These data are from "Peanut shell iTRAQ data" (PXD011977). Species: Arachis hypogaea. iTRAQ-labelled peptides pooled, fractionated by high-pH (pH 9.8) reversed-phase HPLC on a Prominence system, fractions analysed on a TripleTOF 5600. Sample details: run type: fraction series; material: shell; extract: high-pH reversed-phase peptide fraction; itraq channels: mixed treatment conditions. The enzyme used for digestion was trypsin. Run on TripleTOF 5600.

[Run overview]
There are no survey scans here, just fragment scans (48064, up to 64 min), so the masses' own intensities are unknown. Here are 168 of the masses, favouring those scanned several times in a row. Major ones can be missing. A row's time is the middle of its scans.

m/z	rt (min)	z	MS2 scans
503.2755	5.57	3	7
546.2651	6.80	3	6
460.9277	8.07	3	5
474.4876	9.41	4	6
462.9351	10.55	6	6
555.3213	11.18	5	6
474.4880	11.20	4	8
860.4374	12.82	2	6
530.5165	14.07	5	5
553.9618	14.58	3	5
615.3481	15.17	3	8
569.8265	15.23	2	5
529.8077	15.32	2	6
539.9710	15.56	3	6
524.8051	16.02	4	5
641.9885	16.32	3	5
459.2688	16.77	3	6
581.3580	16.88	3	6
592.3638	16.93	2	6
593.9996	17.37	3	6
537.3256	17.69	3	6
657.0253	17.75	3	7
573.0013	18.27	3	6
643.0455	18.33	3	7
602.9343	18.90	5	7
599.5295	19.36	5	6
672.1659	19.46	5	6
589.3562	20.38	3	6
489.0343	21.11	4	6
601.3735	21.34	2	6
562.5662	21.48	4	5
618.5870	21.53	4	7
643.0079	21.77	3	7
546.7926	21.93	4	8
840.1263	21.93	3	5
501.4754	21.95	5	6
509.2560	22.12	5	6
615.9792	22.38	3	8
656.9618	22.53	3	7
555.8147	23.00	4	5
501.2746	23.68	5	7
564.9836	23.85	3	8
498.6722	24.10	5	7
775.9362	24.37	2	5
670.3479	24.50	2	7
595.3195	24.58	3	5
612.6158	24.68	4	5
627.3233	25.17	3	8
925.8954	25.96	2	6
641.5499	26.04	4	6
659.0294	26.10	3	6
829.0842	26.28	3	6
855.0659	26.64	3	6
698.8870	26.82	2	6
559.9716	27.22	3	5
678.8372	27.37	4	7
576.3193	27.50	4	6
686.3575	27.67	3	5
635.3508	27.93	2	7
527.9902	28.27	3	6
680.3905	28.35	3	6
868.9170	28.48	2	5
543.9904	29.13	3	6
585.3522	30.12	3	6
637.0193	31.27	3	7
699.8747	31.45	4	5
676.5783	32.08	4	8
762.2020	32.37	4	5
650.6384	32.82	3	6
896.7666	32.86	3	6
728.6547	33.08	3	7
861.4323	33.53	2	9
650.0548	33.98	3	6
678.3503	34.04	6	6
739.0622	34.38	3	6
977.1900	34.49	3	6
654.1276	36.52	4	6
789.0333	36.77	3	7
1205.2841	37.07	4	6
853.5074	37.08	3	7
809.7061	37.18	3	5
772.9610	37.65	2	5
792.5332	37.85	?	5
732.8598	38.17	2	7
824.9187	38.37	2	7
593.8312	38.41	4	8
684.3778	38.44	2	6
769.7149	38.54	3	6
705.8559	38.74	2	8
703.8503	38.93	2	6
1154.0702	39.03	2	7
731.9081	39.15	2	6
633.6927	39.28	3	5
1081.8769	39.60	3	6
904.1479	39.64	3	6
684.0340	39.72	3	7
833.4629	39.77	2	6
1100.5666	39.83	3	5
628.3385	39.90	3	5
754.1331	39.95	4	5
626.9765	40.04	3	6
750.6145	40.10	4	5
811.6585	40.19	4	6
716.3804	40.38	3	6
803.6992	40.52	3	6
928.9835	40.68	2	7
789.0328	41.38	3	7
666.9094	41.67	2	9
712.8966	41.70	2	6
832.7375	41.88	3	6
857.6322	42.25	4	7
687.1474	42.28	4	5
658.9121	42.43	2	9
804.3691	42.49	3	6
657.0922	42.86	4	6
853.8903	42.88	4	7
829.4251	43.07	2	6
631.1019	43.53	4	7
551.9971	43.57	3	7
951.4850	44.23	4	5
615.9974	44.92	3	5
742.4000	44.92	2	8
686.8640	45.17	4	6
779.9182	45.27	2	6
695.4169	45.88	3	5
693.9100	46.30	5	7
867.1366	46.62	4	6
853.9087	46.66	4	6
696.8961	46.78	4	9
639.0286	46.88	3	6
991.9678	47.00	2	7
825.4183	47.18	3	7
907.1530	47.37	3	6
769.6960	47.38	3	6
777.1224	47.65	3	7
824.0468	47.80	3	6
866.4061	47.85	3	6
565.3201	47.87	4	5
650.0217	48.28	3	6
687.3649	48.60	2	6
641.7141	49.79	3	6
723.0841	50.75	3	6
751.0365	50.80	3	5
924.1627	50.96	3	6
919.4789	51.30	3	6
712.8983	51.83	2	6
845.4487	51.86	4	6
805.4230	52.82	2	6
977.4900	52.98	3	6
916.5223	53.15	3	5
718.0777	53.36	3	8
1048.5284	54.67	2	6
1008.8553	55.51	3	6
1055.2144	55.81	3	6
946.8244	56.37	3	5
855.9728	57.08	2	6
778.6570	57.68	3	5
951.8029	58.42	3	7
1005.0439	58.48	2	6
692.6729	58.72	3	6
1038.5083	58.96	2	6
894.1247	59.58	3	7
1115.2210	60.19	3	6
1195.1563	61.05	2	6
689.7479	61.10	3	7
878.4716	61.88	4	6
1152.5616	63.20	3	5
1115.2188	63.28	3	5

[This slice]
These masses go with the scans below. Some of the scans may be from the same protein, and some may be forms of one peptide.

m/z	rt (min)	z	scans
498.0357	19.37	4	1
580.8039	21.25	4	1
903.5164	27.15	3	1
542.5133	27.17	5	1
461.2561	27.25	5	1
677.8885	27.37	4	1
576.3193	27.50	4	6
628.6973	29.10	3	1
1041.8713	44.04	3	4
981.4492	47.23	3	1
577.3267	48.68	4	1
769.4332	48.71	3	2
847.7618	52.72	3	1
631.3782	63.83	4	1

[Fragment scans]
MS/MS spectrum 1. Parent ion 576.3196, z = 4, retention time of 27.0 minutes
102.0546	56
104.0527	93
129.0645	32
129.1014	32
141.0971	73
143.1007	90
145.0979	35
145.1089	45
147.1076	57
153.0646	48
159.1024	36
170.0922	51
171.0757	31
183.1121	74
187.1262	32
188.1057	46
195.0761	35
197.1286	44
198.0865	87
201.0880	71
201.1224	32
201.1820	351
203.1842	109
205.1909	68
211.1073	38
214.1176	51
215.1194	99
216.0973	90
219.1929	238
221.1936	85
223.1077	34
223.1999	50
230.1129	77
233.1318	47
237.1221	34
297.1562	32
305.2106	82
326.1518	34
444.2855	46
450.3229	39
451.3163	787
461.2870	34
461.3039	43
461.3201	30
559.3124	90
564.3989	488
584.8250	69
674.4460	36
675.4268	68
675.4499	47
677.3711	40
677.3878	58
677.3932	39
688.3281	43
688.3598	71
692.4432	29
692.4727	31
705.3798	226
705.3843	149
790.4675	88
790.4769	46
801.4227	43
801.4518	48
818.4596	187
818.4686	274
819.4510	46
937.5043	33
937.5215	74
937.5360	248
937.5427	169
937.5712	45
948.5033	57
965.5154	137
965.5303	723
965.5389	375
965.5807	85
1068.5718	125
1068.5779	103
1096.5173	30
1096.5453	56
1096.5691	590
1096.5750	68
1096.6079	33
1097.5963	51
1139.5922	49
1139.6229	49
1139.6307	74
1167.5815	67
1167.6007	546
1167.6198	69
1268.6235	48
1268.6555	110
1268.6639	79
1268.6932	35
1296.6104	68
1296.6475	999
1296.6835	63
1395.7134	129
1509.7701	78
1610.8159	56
Peptide matches: {"[iTRAQ8plex]-RDELFMAEVNTQLK[iTRAQ8plex]": "secure, 99%"}
Assigned peaks: y(1) at 451.3163 | y(2) at 564.3989 | y(3) at 692.4727 | b(1) at 461.3201 | b(3) at 705.3843 | b(4) at 818.4686 | b(5) at 965.5389 | b(6) at 1096.5750 | b(7) at 1167.6198 | b(8) at 1296.6475 | b(9) at 1395.7134 | b(10) at 1509.7701 | b(11) at 1610.8159 | y(3)-NH3 at 675.4268 | b(2)-NH3 at 559.3124 | b(3)-NH3 at 688.3598 | b(4)-NH3 at 801.4518 | b(5)-NH3 at 948.5033 | a(3) at 677.3878 | a(4) at 790.4769 | a(5) at 937.5427 | a(6) at 1068.5779 | a(7) at 1139.6229 | a(8) at 1268.6639 | immonium E at 102.0546 | immonium M at 104.0527 | cleaved tag at 305.2106

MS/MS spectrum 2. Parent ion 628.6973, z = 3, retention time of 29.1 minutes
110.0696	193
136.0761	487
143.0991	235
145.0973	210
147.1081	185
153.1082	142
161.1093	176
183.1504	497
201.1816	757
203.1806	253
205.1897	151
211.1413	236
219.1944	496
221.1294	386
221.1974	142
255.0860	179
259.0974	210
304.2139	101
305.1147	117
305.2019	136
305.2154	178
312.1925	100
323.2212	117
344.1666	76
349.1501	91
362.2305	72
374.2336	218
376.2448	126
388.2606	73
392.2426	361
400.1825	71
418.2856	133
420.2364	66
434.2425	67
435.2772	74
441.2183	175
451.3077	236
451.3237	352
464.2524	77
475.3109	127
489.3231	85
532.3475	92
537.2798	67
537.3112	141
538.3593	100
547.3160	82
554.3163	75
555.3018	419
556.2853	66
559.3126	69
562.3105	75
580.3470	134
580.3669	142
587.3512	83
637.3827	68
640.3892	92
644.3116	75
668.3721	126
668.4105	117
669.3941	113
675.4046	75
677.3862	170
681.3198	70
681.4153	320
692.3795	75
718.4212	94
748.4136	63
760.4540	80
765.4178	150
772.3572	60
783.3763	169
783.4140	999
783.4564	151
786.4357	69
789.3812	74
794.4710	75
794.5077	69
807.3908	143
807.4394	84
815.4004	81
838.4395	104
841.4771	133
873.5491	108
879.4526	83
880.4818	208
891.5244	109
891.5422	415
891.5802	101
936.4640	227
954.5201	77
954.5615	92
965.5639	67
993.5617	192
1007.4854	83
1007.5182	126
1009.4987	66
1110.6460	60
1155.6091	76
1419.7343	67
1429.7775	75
Peptide matches: {"[iTRAQ8plex]-SYLDPIPLTEK[iTRAQ8plex]": "secure, 99%"}
Assigned peaks: y(1) at 451.3237 | y(2) at 580.3669 | y(3) at 681.4153 | y(4) at 794.5077 | y(5) at 891.5422 | b(1) at 392.2426 | b(2) at 555.3018 | b(3) at 668.4105 | b(4) at 783.4140 | b(5) at 880.4818 | b(6) at 993.5617 | y(5)-H2O at 873.5491 | b(2)-H2O at 537.3112 | b(4)-H2O at 765.4178 | a(3) at 640.3892 | a(6) at 965.5639 | int(PLT) at 312.1925 | immonium Y at 136.0761 | cleaved tag at 305.2154

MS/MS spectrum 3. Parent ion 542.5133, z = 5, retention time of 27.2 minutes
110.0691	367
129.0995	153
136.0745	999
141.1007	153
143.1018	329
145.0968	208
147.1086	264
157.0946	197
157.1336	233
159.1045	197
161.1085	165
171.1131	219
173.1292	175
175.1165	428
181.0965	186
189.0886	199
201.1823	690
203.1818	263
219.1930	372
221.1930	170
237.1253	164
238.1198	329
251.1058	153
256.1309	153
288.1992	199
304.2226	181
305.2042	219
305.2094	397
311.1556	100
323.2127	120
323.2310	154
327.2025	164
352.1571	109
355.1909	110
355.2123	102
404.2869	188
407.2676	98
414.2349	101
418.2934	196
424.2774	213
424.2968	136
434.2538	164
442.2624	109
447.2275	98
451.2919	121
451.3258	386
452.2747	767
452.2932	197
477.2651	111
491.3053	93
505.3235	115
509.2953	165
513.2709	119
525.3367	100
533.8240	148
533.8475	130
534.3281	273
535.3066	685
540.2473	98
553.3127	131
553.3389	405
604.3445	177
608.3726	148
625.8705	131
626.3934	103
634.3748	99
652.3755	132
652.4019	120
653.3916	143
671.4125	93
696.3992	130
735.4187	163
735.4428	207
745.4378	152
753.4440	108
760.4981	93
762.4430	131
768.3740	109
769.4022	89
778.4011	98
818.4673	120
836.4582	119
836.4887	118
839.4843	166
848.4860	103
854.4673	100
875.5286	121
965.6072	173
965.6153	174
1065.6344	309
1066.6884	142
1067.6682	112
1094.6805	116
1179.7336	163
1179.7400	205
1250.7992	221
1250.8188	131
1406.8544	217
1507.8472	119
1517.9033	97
Peptide matches: {"[iTRAQ8plex]-FTVTTYSPTGVAITSTGIK[iTRAQ8plex]R": "probable, 90%"}
Assigned peaks: y(1) at 175.1165 | y(6) at 965.6072 | y(7) 2+ at 533.8240 | y(8) at 1179.7336 | y(11) at 1406.8544 | b(1) at 452.2747 | b(2) at 553.3389 | b(3) at 652.4019 | b(4) at 753.4440 | y(4)-NH3 at 760.4981 | b(3)-H2O at 634.3748 | b(4)-H2O at 735.4428 | b(5)-H2O at 836.4887 | a(2) at 525.3367 | int(PTG-H2O) at 238.1198 | int(PTG) at 256.1309 | immonium Y at 136.0745 | cleaved tag at 305.2094

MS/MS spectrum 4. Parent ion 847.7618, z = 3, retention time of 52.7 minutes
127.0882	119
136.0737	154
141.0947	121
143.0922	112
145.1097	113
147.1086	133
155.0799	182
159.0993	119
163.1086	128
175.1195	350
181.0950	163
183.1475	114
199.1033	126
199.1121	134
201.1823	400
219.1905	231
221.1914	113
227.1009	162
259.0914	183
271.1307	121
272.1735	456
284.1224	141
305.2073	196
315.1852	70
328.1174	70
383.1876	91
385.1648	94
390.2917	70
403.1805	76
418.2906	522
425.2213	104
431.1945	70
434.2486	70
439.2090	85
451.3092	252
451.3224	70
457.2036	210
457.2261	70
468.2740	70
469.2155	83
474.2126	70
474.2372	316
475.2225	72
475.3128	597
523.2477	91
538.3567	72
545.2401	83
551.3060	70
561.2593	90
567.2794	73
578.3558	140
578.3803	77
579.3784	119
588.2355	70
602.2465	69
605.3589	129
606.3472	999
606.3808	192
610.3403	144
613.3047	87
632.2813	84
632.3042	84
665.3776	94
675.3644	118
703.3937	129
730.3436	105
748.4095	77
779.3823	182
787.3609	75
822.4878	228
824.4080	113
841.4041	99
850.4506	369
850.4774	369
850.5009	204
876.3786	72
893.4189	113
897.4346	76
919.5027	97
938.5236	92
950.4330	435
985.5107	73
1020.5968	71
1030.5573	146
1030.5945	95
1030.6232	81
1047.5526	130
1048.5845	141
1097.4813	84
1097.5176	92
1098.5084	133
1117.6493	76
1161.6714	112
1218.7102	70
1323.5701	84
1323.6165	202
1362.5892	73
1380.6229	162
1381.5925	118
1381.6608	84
Peptide matches: {"[iTRAQ8plex]-LGMPFPTIGPEFGNFGTPSDR": "secure, 99%"}
Assigned peaks: y(1) at 175.1195 | y(4) at 474.2372 | y(6) at 632.3042 | y(7) at 779.3823 | y(8) at 893.4189 | y(9) at 950.4330 | y(10) at 1097.5176 | y(12) at 1323.6165 | y(13) at 1380.6229 | b(1) at 418.2906 | b(2) at 475.3128 | b(3) at 606.3472 | b(5) at 850.4774 | b(7) at 1048.5845 | b(8) at 1161.6714 | y(4)-NH3 at 457.2036 | y(8)-NH3 at 876.3786 | y(13)-H2O at 1362.5892 | b(7)-H2O at 1030.5573 | a(3) at 578.3558 | a(5) at 822.4878 | int(GPEF) at 431.1945 | int(PEFGN) at 545.2401

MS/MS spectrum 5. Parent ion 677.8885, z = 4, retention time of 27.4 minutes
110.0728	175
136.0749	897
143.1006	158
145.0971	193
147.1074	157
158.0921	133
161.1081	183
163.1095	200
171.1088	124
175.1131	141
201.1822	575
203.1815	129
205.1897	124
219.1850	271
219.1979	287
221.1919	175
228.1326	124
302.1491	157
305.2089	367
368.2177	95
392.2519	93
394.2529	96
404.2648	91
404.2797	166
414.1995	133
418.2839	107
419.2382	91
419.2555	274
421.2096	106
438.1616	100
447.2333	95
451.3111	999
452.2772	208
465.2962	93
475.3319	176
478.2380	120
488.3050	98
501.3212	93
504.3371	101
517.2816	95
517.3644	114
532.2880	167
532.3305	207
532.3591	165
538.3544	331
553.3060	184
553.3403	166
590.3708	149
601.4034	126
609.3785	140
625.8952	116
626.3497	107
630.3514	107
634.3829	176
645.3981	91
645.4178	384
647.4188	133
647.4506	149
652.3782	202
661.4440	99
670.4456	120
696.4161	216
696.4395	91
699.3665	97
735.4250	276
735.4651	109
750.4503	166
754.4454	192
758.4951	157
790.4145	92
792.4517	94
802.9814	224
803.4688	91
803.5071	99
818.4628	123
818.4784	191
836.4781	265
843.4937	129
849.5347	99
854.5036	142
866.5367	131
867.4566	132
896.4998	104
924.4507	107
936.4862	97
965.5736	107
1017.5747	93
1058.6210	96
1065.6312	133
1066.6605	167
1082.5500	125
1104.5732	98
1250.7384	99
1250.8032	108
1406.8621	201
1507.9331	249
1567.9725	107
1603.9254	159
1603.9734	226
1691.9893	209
Peptide matches: {"[iTRAQ8plex]-FTVTTYSPTGVAITSTGIK[iTRAQ8plex]R": "probable, 90%"}
Assigned peaks: y(7) at 1066.6605 | y(8) 2+ at 590.3708 | y(9) 2+ at 625.8952 | y(11) at 1406.8621 | y(12) at 1507.9331 | y(12) 2+ at 754.4454 | y(13) 2+ at 802.9814 | y(14) at 1691.9893 | b(1) at 452.2772 | b(5) at 854.5036 | b(6) at 1017.5747 | b(7) at 1104.5732 | y(1)-NH3 at 158.0921 | b(3)-H2O at 634.3829 | b(4)-H2O at 735.4250 | b(5)-H2O at 836.4781 | int(GVA) at 228.1326 | immonium Y at 136.0749

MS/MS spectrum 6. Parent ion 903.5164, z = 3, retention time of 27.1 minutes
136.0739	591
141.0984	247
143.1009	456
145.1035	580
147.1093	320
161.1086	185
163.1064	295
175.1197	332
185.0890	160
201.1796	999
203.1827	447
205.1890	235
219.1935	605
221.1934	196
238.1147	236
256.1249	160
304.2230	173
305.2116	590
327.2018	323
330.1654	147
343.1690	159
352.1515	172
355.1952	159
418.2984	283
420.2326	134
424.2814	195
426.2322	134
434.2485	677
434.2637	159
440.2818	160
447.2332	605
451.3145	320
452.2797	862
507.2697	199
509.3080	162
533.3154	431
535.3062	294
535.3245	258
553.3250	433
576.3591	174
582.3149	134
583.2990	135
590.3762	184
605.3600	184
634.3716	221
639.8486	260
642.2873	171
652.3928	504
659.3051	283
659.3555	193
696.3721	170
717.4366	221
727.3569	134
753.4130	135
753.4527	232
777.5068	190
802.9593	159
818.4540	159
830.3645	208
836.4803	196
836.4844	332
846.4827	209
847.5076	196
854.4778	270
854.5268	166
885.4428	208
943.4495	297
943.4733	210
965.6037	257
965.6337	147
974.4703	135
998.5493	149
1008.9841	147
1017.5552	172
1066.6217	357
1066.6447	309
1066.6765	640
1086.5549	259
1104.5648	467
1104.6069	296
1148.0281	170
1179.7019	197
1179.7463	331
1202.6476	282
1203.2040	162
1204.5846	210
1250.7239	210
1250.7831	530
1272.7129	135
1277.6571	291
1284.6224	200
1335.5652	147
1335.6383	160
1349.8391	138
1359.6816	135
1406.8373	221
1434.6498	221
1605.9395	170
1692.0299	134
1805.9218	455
Same neutral mass as scan 5, in a different charge state and at about the same time. Shared peaks include that scan's b(1), b(6), y(7), y(8) 2+ and y(11).
Peptide matches: {"[iTRAQ8plex]-FTVTTYSPTGVAITSTGIK[iTRAQ8plex]R": "secure, 99%"}
Assigned peaks: y(1) at 175.1197 | y(6) at 965.6037 | y(7) at 1066.6447 | y(8) at 1179.7463 | y(8) 2+ at 590.3762 | y(9) at 1250.7831 | y(10) at 1349.8391 | y(11) at 1406.8373 | b(1) at 452.2797 | b(2) at 553.3250 | b(3) at 652.3928 | b(4) at 753.4527 | b(5) at 854.4778 | b(6) at 1017.5552 | b(7) at 1104.6069 | b(2)-H2O at 535.3245 | b(5)-H2O at 836.4803 | a(1) at 424.2814 | int(TYS) at 352.1515 | int(PTGV) at 355.1952 | int(PTGVA) at 426.2322 | immonium Y at 136.0739 | cleaved tag at 305.2116

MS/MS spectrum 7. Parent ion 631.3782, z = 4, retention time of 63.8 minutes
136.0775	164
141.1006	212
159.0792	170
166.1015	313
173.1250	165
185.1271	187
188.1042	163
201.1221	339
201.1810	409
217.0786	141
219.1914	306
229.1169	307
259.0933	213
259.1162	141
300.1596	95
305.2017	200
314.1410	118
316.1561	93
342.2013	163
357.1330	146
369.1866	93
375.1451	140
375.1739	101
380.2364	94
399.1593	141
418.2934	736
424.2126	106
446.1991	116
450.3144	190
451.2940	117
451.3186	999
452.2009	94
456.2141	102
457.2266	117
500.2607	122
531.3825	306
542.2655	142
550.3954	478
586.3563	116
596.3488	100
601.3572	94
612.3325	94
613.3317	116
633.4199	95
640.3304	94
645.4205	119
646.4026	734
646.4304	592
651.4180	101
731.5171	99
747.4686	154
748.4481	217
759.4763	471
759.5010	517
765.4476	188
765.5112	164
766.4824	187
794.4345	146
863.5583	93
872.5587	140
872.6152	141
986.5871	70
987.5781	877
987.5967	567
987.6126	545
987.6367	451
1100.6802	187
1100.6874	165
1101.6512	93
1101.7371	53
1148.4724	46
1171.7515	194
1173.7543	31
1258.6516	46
Peptide matches: {"[iTRAQ8plex]-LIDLLDLALSADTVNTVK[iTRAQ8plex]": "probable, 95%"}
Assigned peaks: y(1) at 451.3186 | y(2) at 550.3954 | b(1) at 418.2934 | b(2) at 531.3825 | b(3) at 646.4026 | b(4) at 759.5010 | b(5) at 872.5587 | b(6) at 987.5967 | b(7) at 1100.6874 | y(3)-H2O at 633.4199 | y(4)-H2O at 747.4686 | y(4)-NH3 at 748.4481 | int(IDL) at 342.2013 | int(DLLD) at 457.2266

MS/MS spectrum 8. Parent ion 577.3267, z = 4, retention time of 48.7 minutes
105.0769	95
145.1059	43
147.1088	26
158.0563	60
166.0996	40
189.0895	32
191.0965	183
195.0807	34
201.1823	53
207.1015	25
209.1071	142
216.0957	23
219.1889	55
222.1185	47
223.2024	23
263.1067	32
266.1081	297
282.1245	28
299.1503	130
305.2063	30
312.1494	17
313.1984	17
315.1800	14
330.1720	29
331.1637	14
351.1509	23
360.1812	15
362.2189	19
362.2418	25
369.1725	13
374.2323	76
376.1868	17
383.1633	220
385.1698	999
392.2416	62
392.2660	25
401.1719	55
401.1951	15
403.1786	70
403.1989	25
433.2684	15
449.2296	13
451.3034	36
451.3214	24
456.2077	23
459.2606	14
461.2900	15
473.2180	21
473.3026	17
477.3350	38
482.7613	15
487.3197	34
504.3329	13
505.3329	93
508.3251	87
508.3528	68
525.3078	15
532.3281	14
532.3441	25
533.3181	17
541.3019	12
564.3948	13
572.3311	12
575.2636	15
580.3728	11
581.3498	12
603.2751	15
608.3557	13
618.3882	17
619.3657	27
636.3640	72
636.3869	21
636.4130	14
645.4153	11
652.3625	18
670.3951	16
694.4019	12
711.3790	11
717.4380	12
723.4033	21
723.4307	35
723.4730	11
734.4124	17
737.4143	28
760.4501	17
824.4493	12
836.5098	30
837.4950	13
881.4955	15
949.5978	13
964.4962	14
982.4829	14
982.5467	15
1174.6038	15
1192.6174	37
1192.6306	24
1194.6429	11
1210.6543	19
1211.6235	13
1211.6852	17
Peptide matches: {"[iTRAQ8plex]-SLMTSGTLDFLLSQGK[iTRAQ8plex]": "probable, 90%"}
Assigned peaks: y(1) at 451.3214 | y(3) at 636.3869 | y(4) at 723.4307 | y(4) 2+ at 362.2189 | y(5) at 836.5098 | y(6) at 949.5978 | y(8) at 1211.6852 | b(1) at 392.2416 | b(2) at 505.3329 | b(3) at 636.3640 | b(4) at 737.4143 | b(5) at 824.4493 | y(3)-H2O at 618.3882 | y(3)-NH3 at 619.3657 | b(2)-H2O at 487.3197 | b(7)-H2O at 964.4962 | b(9)-H2O at 1192.6174 | a(2) at 477.3350

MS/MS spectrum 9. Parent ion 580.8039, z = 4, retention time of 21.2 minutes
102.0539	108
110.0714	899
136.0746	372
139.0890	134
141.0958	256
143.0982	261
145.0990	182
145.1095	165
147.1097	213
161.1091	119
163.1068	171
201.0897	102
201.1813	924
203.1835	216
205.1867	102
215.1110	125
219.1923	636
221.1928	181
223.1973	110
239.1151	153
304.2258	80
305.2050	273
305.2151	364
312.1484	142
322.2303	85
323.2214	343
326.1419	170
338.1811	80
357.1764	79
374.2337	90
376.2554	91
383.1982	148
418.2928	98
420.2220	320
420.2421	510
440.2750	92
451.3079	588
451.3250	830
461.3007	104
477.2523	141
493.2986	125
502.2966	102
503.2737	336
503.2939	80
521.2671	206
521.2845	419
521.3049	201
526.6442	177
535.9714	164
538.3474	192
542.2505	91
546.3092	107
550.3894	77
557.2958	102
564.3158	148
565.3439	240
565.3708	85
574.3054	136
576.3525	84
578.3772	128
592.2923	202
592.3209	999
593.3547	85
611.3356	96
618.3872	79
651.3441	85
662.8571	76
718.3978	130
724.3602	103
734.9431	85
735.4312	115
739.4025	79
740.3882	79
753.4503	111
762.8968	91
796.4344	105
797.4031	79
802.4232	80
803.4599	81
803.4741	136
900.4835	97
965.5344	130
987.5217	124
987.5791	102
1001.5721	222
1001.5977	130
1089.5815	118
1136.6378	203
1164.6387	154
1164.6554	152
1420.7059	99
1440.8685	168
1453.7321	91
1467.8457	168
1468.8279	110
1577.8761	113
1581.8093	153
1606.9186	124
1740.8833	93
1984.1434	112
Peptide matches: {"[iTRAQ8plex]-N[Deamidated]TAFGAEVTHSFSTNK[iTRAQ8plex]": "secure, 99%"}
Assigned peaks: y(1) at 451.3250 | y(2) at 565.3708 | y(4) at 753.4503 | y(6) at 987.5217 | y(9) 2+ at 662.8571 | y(10) at 1453.7321 | y(11) 2+ at 762.8968 | y(12) at 1581.8093 | b(1) at 420.2421 | b(2) at 521.2845 | b(3) at 592.3209 | b(4) at 739.4025 | b(11) at 1420.7059 | y(4)-H2O at 735.4312 | b(2)-H2O at 503.2737 | b(3)-H2O at 574.3054 | a(2) at 493.2986 | a(3) at 564.3158 | int(THS) at 326.1419 | int(VTH) at 338.1811 | int(GAEV) at 357.1764 | immonium E at 102.0539 | immonium H at 110.0714

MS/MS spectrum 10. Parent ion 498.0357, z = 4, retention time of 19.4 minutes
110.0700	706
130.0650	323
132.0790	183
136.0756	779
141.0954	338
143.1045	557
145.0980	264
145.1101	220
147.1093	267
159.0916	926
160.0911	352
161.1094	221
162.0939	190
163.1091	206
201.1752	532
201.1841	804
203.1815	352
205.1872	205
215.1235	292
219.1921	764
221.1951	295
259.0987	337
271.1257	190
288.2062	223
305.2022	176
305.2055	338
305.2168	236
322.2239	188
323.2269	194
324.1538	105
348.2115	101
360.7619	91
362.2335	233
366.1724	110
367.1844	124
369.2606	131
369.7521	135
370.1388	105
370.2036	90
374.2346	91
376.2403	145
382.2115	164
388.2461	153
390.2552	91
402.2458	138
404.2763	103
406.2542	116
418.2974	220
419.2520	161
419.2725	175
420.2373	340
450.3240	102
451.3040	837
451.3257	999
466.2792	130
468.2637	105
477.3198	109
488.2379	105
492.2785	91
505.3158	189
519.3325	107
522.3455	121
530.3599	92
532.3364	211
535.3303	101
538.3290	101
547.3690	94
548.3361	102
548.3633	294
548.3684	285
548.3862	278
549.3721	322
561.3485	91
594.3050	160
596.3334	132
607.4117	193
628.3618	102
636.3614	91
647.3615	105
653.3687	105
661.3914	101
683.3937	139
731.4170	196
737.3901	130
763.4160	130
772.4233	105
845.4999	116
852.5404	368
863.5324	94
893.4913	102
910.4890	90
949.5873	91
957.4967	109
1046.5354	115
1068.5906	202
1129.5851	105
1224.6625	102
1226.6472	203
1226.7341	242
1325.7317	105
Peptide matches: {"[iTRAQ8plex]-TAFGADIDSSLRK[iTRAQ8plex]": "uncertain, 40%"}
Assigned peaks: y(1) at 451.3257 | y(2) at 607.4117 | y(3) 2+ at 360.7619 | y(4) 2+ at 404.2763 | y(6) 2+ at 505.3158 | y(10) 2+ at 683.3937 | b(1) at 406.2542 | cleaved tag at 305.2168

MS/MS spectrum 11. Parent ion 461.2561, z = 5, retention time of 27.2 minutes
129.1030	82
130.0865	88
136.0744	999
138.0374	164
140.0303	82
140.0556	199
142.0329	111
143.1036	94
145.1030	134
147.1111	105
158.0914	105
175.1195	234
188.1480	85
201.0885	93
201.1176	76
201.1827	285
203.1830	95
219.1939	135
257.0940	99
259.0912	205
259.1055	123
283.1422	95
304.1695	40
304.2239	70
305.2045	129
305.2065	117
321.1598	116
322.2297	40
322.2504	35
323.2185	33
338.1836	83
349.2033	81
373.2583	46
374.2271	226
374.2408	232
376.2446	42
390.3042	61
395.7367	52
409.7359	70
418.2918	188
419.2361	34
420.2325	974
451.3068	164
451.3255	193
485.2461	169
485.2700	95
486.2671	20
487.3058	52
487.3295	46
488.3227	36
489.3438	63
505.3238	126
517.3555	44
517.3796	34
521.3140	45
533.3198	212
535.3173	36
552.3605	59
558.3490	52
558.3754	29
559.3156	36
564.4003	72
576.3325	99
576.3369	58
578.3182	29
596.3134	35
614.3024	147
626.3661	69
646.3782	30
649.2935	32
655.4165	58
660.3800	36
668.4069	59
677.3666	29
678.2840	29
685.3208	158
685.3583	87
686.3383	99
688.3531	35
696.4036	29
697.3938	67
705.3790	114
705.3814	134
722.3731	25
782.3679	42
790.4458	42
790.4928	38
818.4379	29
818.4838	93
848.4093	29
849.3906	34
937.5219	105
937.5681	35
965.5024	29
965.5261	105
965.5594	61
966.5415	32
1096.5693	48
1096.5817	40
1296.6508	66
The same neutral mass as scan 1, at another charge and at about the same time. Shared peaks include that scan's b(3), b(5), b(6), b(8) and y(2).
Peptide matches: {"[iTRAQ8plex]-RDELFMAEVNTQLK[iTRAQ8plex]": "probable, 90%"}
Assigned peaks: y(2) at 564.4003 | b(2) at 576.3369 | b(3) at 705.3814 | b(4) 2+ at 409.7359 | b(5) at 965.5261 | b(6) at 1096.5817 | b(8) at 1296.6508 | y(11)-H2O 2+ at 790.4458 | b(2)-NH3 at 559.3156 | b(3)-NH3 at 688.3531

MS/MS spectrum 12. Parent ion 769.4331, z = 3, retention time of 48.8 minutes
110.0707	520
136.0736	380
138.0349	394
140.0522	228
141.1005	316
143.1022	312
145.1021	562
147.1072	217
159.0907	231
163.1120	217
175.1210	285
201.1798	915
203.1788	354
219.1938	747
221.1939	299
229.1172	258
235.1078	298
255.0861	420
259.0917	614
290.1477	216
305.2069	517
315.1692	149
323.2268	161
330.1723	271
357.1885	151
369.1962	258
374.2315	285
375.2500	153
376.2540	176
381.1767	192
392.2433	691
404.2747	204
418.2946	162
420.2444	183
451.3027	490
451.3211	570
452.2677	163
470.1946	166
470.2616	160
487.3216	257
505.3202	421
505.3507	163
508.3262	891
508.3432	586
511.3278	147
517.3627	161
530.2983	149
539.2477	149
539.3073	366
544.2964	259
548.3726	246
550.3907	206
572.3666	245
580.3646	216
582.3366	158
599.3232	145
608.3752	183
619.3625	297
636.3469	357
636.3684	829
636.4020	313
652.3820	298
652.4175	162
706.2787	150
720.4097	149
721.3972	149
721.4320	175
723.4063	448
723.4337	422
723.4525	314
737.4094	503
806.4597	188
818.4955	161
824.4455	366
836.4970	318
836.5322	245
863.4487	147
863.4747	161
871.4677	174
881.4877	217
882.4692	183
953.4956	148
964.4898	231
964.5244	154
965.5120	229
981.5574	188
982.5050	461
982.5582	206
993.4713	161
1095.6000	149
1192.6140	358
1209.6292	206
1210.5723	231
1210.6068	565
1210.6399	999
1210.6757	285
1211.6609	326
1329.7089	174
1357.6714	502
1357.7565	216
The same neutral mass as scan 8, in a different charge state and at about the same time. The peaks in common include that scan's b(1), b(2), b(3), b(4), b(5), y(1), y(3) and y(4).
Peptide matches: {"[iTRAQ8plex]-SLMTSGTLDFLLSQGK[iTRAQ8plex]": "secure, 99%"}
Assigned peaks: y(1) at 451.3211 | y(2) at 508.3432 | y(3) at 636.4020 | y(4) at 723.4337 | b(1) at 392.2433 | b(2) at 505.3202 | b(3) at 636.3684 | b(4) at 737.4094 | b(5) at 824.4455 | b(6) at 881.4877 | b(7) at 982.5050 | b(8) at 1095.6000 | b(9) at 1210.6399 | b(10) at 1357.6714 | y(3)-NH3 at 619.3625 | y(5)-H2O at 818.4955 | b(2)-H2O at 487.3216 | b(6)-H2O at 863.4487 | b(7)-H2O at 964.5244 | b(9)-H2O at 1192.6140 | a(3) at 608.3752 | a(10) at 1329.7089

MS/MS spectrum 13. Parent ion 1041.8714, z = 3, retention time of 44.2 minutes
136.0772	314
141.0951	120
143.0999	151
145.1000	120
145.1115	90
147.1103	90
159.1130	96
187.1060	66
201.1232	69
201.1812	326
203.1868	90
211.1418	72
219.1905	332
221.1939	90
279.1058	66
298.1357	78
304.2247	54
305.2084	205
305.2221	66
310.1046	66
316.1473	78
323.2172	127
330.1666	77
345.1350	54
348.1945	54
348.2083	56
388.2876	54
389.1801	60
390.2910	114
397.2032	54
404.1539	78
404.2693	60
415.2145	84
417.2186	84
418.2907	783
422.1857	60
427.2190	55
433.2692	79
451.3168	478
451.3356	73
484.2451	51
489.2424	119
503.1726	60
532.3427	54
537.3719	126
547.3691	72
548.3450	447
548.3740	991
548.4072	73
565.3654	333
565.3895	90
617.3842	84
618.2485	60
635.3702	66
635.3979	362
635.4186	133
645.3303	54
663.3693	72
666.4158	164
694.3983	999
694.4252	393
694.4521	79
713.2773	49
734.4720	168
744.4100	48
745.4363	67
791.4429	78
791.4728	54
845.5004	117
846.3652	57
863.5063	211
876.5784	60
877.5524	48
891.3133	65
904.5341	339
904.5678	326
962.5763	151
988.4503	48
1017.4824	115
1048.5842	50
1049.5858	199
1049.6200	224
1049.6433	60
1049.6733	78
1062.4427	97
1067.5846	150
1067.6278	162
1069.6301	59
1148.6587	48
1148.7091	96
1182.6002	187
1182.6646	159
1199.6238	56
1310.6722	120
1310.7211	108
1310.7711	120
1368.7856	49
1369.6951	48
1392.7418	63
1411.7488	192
Peptide matches: {"[iTRAQ8plex]-LFEPIYDQTDGGDGYVSVEVSPK[iTRAQ8plex]": "secure, 99%"}
Assigned peaks: y(1) at 451.3168 | y(2) at 548.3740 | y(3) at 635.3979 | y(4) at 734.4720 | y(5) at 863.5063 | y(6) at 962.5763 | y(7) at 1049.6200 | y(10) at 1368.7856 | b(1) at 418.2907 | b(2) at 565.3654 | b(3) at 694.3983 | b(4) at 791.4728 | b(5) at 904.5341 | b(6) at 1067.6278 | b(8) at 1310.6722 | b(9) at 1411.7488 | y(3)-H2O at 617.3842 | y(5)-H2O at 845.5004 | b(6)-H2O at 1049.5858 | a(2) at 537.3719 | a(3) at 666.4158 | int(VS-CO) at 159.1130 | int(VS) at 187.1060 | int(PI) at 211.1418 | int(SVE) at 316.1473 | immonium Y at 136.0772

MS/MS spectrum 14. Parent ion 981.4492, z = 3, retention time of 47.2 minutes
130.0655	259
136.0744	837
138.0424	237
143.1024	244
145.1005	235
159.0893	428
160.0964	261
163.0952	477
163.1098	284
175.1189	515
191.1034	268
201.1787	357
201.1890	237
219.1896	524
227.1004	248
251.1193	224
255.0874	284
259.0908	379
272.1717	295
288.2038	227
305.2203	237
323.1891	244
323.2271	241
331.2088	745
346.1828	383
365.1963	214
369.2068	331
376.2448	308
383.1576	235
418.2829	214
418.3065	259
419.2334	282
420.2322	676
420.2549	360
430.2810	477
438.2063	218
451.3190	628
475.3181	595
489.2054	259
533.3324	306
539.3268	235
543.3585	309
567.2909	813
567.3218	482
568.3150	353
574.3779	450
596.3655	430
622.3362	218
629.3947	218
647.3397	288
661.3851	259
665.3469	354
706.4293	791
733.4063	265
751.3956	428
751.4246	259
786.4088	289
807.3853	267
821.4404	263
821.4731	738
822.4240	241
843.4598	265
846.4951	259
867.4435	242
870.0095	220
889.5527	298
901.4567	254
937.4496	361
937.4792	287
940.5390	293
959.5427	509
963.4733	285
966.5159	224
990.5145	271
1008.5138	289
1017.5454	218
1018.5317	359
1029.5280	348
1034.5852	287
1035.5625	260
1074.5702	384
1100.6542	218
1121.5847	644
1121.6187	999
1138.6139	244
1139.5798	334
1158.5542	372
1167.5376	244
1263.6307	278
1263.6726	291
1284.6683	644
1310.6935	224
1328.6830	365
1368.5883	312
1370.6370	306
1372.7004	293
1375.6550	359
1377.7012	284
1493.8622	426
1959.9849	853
Peptide matches: {"[iTRAQ8plex]-DFPSWNDSDN[Deamidated]SSYSNVDYLVGVR selected as M+1": "uncertain, 50%", "[iTRAQ8plex]-DFPSWN[Deamidated]DSDN[Deamidated]SSYSNVDYLVGVR": "uncertain, 40%"}
Assigned peaks for the first candidate: y(1) at 175.1189 | y(3) at 331.2088 | y(4) at 430.2810 | y(5) at 543.3585 | y(6) at 706.4293 | y(7) at 821.4404 | y(10) at 1121.5847 | y(11) at 1284.6683 | b(1) at 420.2322 | b(4) at 751.3956 | b(5) at 937.4792 | b(9) at 1368.5883 | y(9)-NH3 at 1017.5454 | immonium Y at 136.0744 | immonium W at 159.0893

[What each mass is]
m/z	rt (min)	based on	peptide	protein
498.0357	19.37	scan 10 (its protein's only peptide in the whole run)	[iTRAQ8plex]-TAFGADIDSSLRK[iTRAQ8plex] (only a guess)	tRNA(adenine(34)) deaminase (A0A444Z3M0), if the peptide is right (rests on one peptide)
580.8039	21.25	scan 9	[iTRAQ8plex]-N[Deamidated]TAFGAEVTHSFSTNK[iTRAQ8plex]	Mitochondrial outer membrane protein porin (A0A445B3G3)
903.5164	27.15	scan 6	[iTRAQ8plex]-FTVTTYSPTGVAITSTGIK[iTRAQ8plex]R	Mitochondrial outer membrane protein porin (A0A445B3G3)
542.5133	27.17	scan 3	[iTRAQ8plex]-FTVTTYSPTGVAITSTGIK[iTRAQ8plex]R	Mitochondrial outer membrane protein porin (A0A445B3G3)
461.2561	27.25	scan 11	[iTRAQ8plex]-RDELFMAEVNTQLK[iTRAQ8plex]	a variant or close relative of Mitochondrial outer membrane protein porin (A0A445B3G3)
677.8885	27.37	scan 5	[iTRAQ8plex]-FTVTTYSPTGVAITSTGIK[iTRAQ8plex]R	Mitochondrial outer membrane protein porin (A0A445B3G3)
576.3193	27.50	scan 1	[iTRAQ8plex]-RDELFMAEVNTQLK[iTRAQ8plex]	a variant or close relative of Mitochondrial outer membrane protein porin (A0A445B3G3)
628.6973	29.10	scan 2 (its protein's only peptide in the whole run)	[iTRAQ8plex]-SYLDPIPLTEK[iTRAQ8plex]	Methyltransferase (A0A445A794) (rests on one peptide)
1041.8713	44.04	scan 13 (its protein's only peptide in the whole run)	[iTRAQ8plex]-LFEPIYDQTDGGDGYVSVEVSPK[iTRAQ8plex]	Uncharacterized protein (A0A445D9V9) (rests on one peptide)
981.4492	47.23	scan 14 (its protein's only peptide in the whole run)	[iTRAQ8plex]-DFPSWNDSDN[Deamidated]SSYSNVDYLVGVR selected as M+1 (modification uncertain)	accD2 (rests on one peptide)
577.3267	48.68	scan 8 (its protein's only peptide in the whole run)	[iTRAQ8plex]-SLMTSGTLDFLLSQGK[iTRAQ8plex]	UTP--glucose-1-phosphate uridylyltransferase (A0A445BH44) (rests on one peptide)
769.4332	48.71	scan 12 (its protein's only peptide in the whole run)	[iTRAQ8plex]-SLMTSGTLDFLLSQGK[iTRAQ8plex]	UTP--glucose-1-phosphate uridylyltransferase (A0A445BH44) (rests on one peptide)
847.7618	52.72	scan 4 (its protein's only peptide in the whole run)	[iTRAQ8plex]-LGMPFPTIGPEFGNFGTPSDR	ELYS-like domain-containing protein (A0A444WUK4) (rests on one peptide)
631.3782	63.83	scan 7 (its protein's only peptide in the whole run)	[iTRAQ8plex]-LIDLLDLALSADTVNTVK[iTRAQ8plex]	AAA+ ATPase domain-containing protein (A0A444WX64) (rests on one peptide)

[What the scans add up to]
- Scans 1, 3, 5, 6, 9 and 11: 3 peptides of Mitochondrial outer membrane protein porin (Ahy_A10g047731, A0A445B3G3) or of its close relatives.